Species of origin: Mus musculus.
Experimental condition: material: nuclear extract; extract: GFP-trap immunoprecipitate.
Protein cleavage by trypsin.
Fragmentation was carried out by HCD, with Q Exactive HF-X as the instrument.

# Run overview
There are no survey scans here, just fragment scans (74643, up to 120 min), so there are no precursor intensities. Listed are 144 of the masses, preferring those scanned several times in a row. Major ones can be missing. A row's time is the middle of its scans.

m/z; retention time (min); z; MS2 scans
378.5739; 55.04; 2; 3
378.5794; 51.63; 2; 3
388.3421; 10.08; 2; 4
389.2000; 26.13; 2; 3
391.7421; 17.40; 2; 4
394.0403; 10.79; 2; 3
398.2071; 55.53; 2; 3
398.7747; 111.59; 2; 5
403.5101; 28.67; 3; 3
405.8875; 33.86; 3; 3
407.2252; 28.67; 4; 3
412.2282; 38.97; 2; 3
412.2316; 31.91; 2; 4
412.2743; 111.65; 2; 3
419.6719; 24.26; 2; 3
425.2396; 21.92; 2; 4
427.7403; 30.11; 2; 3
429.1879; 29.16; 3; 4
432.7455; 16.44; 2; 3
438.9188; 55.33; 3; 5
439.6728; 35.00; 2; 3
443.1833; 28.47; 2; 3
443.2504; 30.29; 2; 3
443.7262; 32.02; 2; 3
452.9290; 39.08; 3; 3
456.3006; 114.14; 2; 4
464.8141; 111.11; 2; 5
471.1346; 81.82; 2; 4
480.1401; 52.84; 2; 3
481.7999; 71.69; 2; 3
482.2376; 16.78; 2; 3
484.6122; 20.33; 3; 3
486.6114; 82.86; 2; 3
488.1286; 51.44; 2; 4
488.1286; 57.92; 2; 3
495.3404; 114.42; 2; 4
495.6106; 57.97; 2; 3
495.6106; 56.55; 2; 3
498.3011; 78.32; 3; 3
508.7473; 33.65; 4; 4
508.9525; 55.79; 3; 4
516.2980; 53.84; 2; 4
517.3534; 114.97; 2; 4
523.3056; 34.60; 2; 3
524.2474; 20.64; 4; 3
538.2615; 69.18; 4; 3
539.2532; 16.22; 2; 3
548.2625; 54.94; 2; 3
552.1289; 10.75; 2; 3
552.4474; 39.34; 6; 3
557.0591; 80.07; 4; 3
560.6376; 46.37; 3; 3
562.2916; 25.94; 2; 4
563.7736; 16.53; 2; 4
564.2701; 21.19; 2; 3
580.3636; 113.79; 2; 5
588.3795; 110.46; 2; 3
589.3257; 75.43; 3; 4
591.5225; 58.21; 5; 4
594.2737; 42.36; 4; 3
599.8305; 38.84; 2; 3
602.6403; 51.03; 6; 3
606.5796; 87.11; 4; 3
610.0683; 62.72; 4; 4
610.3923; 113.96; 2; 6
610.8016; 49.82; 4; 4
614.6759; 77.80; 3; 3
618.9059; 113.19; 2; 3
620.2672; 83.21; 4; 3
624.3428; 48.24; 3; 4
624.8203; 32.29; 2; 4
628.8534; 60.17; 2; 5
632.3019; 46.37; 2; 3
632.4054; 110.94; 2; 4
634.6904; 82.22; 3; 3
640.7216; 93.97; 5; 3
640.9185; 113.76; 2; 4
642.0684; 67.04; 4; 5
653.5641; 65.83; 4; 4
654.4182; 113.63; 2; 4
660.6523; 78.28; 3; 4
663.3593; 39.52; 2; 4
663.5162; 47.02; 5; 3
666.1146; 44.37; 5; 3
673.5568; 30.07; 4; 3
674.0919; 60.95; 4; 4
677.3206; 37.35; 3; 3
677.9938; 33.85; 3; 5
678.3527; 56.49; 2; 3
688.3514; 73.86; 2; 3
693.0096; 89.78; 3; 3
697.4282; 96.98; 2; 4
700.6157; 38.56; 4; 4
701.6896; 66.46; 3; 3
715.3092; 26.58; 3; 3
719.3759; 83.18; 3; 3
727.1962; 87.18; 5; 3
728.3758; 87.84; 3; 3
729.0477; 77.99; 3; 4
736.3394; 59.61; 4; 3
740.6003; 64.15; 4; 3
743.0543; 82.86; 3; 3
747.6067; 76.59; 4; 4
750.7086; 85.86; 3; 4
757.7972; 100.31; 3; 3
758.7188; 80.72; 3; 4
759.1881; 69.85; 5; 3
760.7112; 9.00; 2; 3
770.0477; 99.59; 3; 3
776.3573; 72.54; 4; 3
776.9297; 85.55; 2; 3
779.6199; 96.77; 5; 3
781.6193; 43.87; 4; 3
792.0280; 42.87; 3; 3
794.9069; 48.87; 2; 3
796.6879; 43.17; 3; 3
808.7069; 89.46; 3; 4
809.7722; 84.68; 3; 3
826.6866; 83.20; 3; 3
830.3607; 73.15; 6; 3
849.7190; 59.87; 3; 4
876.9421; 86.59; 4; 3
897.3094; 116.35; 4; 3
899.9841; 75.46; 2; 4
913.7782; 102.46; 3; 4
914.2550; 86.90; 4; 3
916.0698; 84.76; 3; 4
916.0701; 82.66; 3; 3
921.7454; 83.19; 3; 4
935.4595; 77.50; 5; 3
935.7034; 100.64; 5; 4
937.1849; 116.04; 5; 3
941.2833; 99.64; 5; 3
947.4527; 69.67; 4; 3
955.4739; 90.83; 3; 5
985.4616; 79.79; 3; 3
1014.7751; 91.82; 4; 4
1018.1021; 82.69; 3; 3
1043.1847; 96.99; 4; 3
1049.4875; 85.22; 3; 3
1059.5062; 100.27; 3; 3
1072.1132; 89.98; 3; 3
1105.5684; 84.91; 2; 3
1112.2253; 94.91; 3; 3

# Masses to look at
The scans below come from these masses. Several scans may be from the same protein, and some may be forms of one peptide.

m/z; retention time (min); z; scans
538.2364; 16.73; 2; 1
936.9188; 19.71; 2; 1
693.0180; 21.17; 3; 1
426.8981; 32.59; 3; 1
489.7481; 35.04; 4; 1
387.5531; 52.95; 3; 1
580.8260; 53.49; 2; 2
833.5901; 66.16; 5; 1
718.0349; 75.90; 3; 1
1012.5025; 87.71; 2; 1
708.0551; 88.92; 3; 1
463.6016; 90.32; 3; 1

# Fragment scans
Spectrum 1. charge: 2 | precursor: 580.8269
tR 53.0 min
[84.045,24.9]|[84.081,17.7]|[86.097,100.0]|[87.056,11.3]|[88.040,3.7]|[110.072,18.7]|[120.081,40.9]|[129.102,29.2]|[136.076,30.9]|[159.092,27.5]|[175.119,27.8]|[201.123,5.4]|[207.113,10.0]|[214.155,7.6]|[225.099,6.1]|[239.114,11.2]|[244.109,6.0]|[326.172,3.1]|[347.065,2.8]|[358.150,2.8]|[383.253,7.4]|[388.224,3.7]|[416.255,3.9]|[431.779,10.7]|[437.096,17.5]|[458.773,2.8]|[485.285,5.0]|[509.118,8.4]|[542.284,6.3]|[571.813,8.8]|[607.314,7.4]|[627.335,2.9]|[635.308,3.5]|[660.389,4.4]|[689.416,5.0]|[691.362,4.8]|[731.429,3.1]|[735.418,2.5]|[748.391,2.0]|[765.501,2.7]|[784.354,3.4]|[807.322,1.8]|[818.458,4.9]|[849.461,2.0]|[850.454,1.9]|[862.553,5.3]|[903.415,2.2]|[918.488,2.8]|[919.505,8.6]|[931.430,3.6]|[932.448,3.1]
Fragment ions: 175.119 [y1+], 660.389 [y5+], 731.429 [y6+], 818.458 [y7+], 919.505 [y8+], 326.172 [b3-NH3+], 214.155 [a2+], 84.045 [immonium Q-NH3], 86.097 [immonium L/I]
Sequence: QLTSAMLLQR
Probability: 99%
Alternative assignments: n/a

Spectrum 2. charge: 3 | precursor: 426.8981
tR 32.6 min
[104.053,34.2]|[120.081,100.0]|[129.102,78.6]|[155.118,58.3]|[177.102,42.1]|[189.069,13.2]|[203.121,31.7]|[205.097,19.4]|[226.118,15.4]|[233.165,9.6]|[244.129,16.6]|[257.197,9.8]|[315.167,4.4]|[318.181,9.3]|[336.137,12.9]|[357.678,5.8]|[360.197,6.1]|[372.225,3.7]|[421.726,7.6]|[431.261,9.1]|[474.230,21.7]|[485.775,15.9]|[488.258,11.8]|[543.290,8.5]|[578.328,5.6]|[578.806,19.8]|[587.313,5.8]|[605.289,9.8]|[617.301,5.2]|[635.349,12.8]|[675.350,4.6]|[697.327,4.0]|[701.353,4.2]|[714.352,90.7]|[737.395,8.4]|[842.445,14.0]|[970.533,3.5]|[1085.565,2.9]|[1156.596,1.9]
Fragment ions: 431.261 [y4+], 578.328 [y5+], 474.230 [b4+], 587.313 [b5+], 701.353 [b6+], 129.102 [y1-H2O+], 675.350 [y6-NH3+], 120.081 [immonium F]
Sequence: TRSEINFGQVK
Probability: 90%
Alternative assignments: n/a
Likely also present: VMGFLADKKPEQGQR [z=4] - 360.197 [y3+], 488.258 [y4+], 617.301 [y5+], 714.352 [y6+], 842.445 [y7+], 1085.565 [y9+]

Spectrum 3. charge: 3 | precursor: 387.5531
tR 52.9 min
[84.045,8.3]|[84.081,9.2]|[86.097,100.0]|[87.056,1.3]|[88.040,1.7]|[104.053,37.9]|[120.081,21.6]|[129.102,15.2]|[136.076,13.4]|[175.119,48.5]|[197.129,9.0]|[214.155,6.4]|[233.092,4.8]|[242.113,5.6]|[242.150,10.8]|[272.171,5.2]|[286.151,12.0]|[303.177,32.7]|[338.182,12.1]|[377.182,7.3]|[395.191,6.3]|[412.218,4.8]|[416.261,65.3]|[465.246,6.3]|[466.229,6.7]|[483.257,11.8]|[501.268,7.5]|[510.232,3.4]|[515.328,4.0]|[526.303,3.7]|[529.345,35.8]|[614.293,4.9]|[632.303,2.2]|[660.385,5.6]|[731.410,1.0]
Fragment ions: 175.119 [y1+], 303.177 [y2+], 416.261 [y3+], 529.345 [y4+], 660.385 [y5+], 242.150 [b2+], 501.268 [b5+], 632.303 [b6+], 286.151 [y2-NH3+], 412.218 [b4-H2O+], 483.257 [b5-H2O+], 614.293 [b6-H2O+], 214.155 [a2+], 84.045 [immonium Q-NH3], 86.097 [immonium L/I], 104.053 [immonium M]
Sequence: QLTSAMLLQR
Probability: 99%
Alternative assignments: n/a

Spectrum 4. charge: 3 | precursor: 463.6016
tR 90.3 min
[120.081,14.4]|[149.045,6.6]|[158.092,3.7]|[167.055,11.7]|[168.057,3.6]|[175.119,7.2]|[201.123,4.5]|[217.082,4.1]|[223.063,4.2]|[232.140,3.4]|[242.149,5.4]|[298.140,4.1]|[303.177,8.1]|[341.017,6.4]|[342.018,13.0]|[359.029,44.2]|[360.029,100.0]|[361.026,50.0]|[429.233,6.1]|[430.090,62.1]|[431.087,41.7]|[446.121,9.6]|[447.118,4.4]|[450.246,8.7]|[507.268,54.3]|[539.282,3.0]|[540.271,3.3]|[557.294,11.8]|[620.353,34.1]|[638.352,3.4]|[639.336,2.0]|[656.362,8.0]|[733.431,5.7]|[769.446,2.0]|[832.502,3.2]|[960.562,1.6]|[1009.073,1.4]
Fragment ions: 175.119 [y1+], 232.140 [y2+], 303.177 [y3+], 450.246 [y4+], 507.268 [y5+], 620.353 [y6+], 733.431 [y7+], 832.502 [y8+], 960.562 [y9+], 429.233 [b4+], 557.294 [b5+], 656.362 [b6+], 769.446 [b7+], 158.092 [y1-NH3+], 298.140 [b3-H2O+], 539.282 [b5-H2O+], 540.271 [b5-NH3+], 638.352 [b6-H2O+], 639.336 [b6-NH3+], 120.081 [immonium F]
Sequence: VSELQVLLGFAGR
Probability: 99%
Alternative assignments: n/a

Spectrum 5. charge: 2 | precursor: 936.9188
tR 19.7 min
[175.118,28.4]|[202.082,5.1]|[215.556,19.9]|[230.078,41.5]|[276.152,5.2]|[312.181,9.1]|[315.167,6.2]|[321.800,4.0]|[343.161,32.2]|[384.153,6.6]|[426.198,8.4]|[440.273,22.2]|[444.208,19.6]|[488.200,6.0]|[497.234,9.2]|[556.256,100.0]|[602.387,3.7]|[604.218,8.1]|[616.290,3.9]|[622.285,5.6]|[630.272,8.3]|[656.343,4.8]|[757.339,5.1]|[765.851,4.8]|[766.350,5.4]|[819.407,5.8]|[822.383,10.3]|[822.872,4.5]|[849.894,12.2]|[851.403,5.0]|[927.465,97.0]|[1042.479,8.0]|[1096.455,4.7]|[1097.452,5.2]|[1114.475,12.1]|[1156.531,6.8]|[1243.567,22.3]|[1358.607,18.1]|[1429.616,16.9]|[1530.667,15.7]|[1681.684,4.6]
Fragment ions: 175.118 [y1+], 312.181 [y2+], 440.273 [y3+], 656.343 [y5+], 927.465 [y8+], 1042.479 [y9+], 1156.531 [y10+], 1243.567 [y11+], 622.285 [y11++], 1358.607 [y12+], 1429.616 [y13+], 1530.667 [y14+], 765.851 [y14++], 822.383 [y15++], 230.078 [b2+], 343.161 [b3+], 444.208 [b4+], 630.272 [b6+], 757.339 [y14-NH3++], 426.198 [b4-H2O+], 497.234 [b5-H2O+], 1681.684 [b16-NH3+], 202.082 [a2+], 315.167 [a3+], 488.200 [PSSTD internal], 616.290 [PSSTDK internal], 766.350 [y14++ 13C]
Sequence: NDITADSNDPSSTDKHR
Probability: 99%
Alternative assignments: n/a

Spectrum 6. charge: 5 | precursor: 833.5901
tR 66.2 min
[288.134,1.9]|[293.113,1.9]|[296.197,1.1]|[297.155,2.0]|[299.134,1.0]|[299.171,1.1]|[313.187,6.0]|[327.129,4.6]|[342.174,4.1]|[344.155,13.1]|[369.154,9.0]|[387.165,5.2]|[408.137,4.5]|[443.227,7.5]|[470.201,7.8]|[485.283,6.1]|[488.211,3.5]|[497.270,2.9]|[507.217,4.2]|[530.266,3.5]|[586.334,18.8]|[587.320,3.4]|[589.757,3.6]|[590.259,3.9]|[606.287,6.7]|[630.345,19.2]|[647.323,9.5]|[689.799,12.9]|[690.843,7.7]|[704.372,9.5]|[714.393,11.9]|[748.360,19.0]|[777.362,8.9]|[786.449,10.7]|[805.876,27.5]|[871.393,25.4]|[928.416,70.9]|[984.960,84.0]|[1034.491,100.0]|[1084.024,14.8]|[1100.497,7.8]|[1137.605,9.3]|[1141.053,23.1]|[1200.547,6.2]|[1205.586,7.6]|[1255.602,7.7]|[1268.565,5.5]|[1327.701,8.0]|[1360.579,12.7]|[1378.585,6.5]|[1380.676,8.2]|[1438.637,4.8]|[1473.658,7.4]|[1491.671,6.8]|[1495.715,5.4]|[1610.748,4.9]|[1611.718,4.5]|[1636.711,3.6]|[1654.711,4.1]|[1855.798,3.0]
Fragment ions: 630.345 [y6+], 786.449 [y7+], 1137.605 [y10+], 1380.676 [y12+], 690.843 [y12++], 1495.715 [y13+], 748.360 [y13++], 1610.748 [y14+], 805.876 [y14++], 871.393 [y15++], 1855.798 [y16+], 928.416 [y16++], 984.960 [y17++], 1034.491 [y18++], 1084.024 [y19++], 1141.053 [y20++], 1255.602 [y22++], 387.165 [b3+], 488.211 [b4+], 1378.585 [b12+], 689.799 [b12++], 1491.671 [b13+], 1654.711 [b14+], 369.154 [b3-H2O+], 470.201 [b4-H2O+], 1360.579 [b12-H2O+], 1473.658 [b13-H2O+], 1636.711 [b14-H2O+], 288.134 [WT internal], 293.113 [YE internal], 313.187 [NVV internal], 342.174 [QNV internal], 344.155 [TQN internal], 408.137 [YED internal], 443.227 [TQNV internal], 507.217 [YTQN internal]
Sequence: EAWTNKGPSYEDLYTQNVVINMDDQDDVHRPSLEGK
Probability: 90%
Alternative assignments: n/a

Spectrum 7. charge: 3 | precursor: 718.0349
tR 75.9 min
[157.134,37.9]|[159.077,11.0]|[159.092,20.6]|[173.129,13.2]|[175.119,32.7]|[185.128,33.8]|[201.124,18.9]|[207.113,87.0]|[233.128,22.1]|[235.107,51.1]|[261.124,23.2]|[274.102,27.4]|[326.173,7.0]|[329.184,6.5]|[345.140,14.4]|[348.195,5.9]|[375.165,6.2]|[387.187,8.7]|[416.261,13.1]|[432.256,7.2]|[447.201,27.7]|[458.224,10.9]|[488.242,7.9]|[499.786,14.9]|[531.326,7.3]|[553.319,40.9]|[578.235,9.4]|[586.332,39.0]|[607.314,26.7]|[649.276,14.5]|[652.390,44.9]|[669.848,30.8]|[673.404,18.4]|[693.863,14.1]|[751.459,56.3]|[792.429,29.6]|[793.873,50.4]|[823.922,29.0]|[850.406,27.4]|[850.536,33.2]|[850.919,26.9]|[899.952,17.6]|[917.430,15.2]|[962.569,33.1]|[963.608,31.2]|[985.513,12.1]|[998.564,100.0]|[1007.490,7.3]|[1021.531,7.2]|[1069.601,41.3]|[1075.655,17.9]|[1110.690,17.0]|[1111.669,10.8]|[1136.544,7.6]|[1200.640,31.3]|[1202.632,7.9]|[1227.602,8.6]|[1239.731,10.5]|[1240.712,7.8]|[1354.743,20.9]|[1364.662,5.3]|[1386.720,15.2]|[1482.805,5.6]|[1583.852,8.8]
Fragment ions: 432.256 [y3+], 531.326 [y4+], 673.404 [y6+], 998.564 [y9+], 499.786 [y9++], 1069.601 [y10+], 1200.640 [y11+], 1386.720 [y12+], 693.863 [y12++], 823.922 [y14++], 235.107 [b2+], 348.195 [b3+], 207.113 [a2+], 326.173 [PEV internal], 447.201 [PYW internal], 649.276 [PYWMA internal], 159.092 [immonium W]
Sequence: SFIGTPYWMAPEVAAVERK
Probability: 99%
Alternative assignments: n/a
Likely also present: LASGEITQDEFLVVVHQIR [z=3] - 175.119 [y1+], 185.128 [b2+], 329.184 [b4+], 416.261 [y3+], 458.224 [b5+], 553.319 [y4+], 652.390 [y5+], 751.459 [y6+], 963.608 [y8+], 1354.743 [y11+], 1482.805 [y12+], 1583.852 [y13+]

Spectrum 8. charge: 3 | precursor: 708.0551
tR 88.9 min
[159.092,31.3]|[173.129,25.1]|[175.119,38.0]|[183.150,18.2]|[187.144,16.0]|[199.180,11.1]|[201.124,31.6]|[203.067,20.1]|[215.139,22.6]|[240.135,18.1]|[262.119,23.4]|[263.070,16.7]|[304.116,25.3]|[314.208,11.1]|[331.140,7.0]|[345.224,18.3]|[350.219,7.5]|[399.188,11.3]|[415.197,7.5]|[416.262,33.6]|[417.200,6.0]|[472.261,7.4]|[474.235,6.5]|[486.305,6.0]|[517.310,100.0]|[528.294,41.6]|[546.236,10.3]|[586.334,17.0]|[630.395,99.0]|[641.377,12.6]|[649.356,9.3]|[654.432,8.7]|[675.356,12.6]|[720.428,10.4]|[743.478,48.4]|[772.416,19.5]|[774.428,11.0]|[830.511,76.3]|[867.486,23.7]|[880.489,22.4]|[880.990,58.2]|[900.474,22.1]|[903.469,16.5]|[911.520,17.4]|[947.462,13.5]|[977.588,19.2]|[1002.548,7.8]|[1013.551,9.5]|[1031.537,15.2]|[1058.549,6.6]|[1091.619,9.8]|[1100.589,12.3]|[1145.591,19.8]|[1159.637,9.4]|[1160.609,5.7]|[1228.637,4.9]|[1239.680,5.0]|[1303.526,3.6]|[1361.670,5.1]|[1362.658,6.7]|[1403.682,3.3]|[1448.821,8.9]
Fragment ions: 175.119 [y1+], 345.224 [y3+], 416.262 [y4+], 517.310 [y5+], 630.395 [y6+], 743.478 [y7+], 830.511 [y8+], 977.588 [y9+], 1091.619 [y10+], 1448.821 [y13+], 203.067 [b2+], 304.116 [b3+], 417.200 [b4+], 546.236 [b5+], 1031.537 [b9+], 1145.591 [b10+], 399.188 [b4-H2O+], 1361.670 [b12-H2O+], 1362.658 [b12-NH3+], 173.129 [SL-CO internal], 187.144 [TL-CO internal], 201.124 [SL internal], 215.139 [TL internal], 262.119 [FN internal], 314.208 [SLI internal], 486.305 [KPLF internal]
Sequence: SDTLEKPLFNFSLITAGLR
Probability: 99%
Alternative assignments: n/a
Likely also present: LDWVEVGLQVCR [z=2] - 415.197 [b3+], 774.428 [y7+], 903.469 [y8+], 1002.548 [y9+]

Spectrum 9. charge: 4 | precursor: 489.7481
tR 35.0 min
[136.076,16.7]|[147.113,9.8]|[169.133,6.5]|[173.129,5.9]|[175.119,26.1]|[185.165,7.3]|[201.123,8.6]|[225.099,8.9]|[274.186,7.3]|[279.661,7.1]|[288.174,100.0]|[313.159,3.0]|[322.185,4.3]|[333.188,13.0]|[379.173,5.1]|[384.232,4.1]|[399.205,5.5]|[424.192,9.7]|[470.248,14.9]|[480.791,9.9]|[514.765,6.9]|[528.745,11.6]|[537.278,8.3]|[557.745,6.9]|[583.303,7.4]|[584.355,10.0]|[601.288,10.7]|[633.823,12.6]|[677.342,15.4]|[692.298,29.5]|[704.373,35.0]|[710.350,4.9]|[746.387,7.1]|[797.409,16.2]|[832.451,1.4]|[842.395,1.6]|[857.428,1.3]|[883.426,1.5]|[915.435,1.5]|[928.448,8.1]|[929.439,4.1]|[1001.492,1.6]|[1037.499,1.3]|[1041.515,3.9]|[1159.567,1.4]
Fragment ions: 175.119 [y1+], 333.188 [y3+], 470.248 [y4+], 601.288 [y5+], 797.409 [y7+], 399.205 [y7++], 928.448 [y8+], 710.350 [y13++], 225.099 [b2+], 424.192 [b4+], 537.278 [b5+], 915.435 [b9+], 514.765 [b10++], 1159.567 [b11+], 857.428 [y16-H2O++], 379.173 [PSGH internal]
Sequence: HSAQLPSGHIMPVMHSAR
Probability: 99%
Alternative assignments: n/a

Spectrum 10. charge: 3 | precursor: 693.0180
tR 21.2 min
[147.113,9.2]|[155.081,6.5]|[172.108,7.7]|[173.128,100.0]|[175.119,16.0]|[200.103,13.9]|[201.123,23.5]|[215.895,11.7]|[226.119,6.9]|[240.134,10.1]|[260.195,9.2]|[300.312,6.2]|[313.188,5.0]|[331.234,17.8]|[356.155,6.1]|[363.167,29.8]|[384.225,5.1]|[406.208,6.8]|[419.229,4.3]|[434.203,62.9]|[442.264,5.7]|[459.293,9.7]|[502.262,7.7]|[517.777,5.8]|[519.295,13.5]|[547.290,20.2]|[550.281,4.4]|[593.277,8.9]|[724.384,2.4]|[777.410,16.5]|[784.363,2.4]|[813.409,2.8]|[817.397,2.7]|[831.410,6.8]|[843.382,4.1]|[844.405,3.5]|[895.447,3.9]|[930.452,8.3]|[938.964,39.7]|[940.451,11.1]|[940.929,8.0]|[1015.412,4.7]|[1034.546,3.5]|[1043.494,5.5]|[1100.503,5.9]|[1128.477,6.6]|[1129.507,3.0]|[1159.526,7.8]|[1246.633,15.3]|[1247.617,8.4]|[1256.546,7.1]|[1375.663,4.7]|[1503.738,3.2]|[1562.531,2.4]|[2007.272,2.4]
Fragment ions: 147.113 [y1+], 550.281 [y5+], 777.410 [y7+], 1034.546 [y9+], 517.777 [y9++], 1246.633 [y11+], 1375.663 [y12+], 895.447 [y16++], 938.964 [y17++], 201.123 [b2+], 831.410 [b8+], 1043.494 [b10+], 930.452 [y17-NH3++], 813.409 [b8-H2O+], 173.128 [a2+]
Sequence: TVSGTQKEPDEKLNSTSQK
Probability: 99%
Alternative assignments: n/a

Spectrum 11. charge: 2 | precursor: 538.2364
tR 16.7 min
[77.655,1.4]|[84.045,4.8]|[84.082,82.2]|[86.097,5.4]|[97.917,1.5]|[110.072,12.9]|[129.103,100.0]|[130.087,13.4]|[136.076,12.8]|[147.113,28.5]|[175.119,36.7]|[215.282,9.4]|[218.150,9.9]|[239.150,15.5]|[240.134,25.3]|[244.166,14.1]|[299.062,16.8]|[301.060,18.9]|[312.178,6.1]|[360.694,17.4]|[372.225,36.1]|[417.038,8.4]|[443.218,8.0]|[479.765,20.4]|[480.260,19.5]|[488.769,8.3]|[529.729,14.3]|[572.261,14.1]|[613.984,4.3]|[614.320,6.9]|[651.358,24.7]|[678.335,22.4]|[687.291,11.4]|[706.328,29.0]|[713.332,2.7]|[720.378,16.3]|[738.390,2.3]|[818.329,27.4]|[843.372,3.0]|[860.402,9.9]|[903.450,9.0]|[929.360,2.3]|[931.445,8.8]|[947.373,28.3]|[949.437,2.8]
Fragment ions: 175.119 [y1+], 443.218 [y3+], 572.261 [y4+], 687.291 [y5+], 818.329 [y6+], 947.373 [y7+], 929.360 [y7-H2O+], 240.134 [b2-H2O+], 529.729 [precursor-NH3++], 84.045 [immonium E-H2O], 84.082 [immonium K-NH3], 110.072 [immonium H]
Sequence: KEMDEHMR
Probability: 99%
Alternative assignments: n/a

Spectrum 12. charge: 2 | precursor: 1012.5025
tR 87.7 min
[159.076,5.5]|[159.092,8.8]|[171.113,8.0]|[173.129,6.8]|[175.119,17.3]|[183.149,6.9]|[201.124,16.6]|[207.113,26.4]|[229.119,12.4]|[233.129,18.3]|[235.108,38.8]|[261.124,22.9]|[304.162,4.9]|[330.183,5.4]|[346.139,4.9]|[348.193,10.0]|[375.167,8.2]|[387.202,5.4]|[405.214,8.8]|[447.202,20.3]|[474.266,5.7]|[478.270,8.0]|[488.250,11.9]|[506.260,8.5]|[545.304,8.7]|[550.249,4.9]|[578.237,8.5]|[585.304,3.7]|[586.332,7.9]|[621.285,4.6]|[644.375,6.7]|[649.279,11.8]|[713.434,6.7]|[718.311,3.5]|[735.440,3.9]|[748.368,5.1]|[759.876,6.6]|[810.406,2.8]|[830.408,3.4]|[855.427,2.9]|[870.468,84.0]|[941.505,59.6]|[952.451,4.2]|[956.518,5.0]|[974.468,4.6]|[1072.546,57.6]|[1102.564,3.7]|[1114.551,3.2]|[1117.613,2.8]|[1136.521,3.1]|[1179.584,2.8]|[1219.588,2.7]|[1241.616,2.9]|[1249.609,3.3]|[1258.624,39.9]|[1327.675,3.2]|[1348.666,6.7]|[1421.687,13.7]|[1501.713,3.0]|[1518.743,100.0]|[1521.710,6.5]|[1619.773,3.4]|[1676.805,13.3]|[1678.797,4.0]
Relative to scan 7, the neutral mass is about 128.09 Da lighter. Shared peaks include that scan's b2+ and b3+. Moved by the same mass: that scan's y3+ to 304.162 (y2+ here), y6+ to 545.304 (y5+ here), y9+ to 870.468 (y8+ here), y10+ to 941.505 (y9+ here), y11+ to 1072.546 (y10+ here).
Fragment ions: 175.119 [y1+], 304.162 [y2+], 474.266 [y4+], 545.304 [y5+], 644.375 [y6+], 870.468 [y8+], 941.505 [y9+], 1072.546 [y10+], 1258.624 [y11+], 1421.687 [y12+], 1518.743 [y13+], 759.876 [y13++], 1619.773 [y14+], 810.406 [y14++], 1676.805 [y15+], 235.108 [b2+], 348.193 [b3+], 405.214 [b4+], 506.260 [b5+], 952.451 [b8+], 1501.713 [y13-NH3+], 330.183 [b3-H2O+], 387.202 [b4-H2O+], 488.250 [b5-H2O+], 585.304 [b6-H2O+], 748.368 [b7-H2O+], 1136.521 [b10-H2O+], 207.113 [a2+], 478.270 [a5+], 159.076 [GT internal], 171.113 [IG internal], 201.124 [EV-CO internal], 229.119 [EV internal], 233.129 [PY-CO internal], 261.124 [PY internal], 447.202 [PYW internal], 649.279 [PYWMA internal], 159.092 [immonium W]
Sequence: SFIGTPYWMAPEVAAVER
Probability: 99%
Alternative assignments: n/a

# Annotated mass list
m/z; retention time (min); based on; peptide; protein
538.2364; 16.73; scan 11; KEMDEHMR; Znf106
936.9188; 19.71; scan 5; NDITADSNDPSSTDKHR; Scaf11
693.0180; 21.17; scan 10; TVSGTQKEPDEKLNSTSQK; a variant or close relative of Znf106
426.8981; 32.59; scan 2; TRSEINFGQVK; Map4k3
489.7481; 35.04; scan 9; HSAQLPSGHIMPVMHSAR; Znf106
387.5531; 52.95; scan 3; QLTSAMLLQR; Pias2
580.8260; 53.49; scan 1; QLTSAMLLQR; Pias2
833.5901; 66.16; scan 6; EAWTNKGPSYEDLYTQNVVINMDDQDDVHRPSLEGK; Gtf2e1
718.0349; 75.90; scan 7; SFIGTPYWMAPEVAAVERK; Map4k3 (or a close relative)
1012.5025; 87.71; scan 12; SFIGTPYWMAPEVAAVER; Map4k3 (or a close relative)
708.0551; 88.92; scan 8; SDTLEKPLFNFSLITAGLR; Znf106
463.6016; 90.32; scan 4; VSELQVLLGFAGR; Pias2 (or a close relative)

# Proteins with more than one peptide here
- Scans 1, 3 and 4: 2 peptides of E3 SUMO-protein ligase PIAS2 (Pias2, Q8C5D8). These scans cover residues 16-28 and 298-307 of its 621 residues. 1 of the peptides could also come from a close relative.
- Scans 2, 7 and 12: 3 peptides of Mitogen-activated protein kinase kinase kinase kinase 3 (Map4k3, Q99JP0). These scans cover residues 170-188 and 327-337 of its 894 residues. 2 of the peptides could also come from a close relative.
- Scans 8, 9, 10 and 11: 4 peptides of Zinc finger protein 106 (Znf106, O88466) or of its close relatives.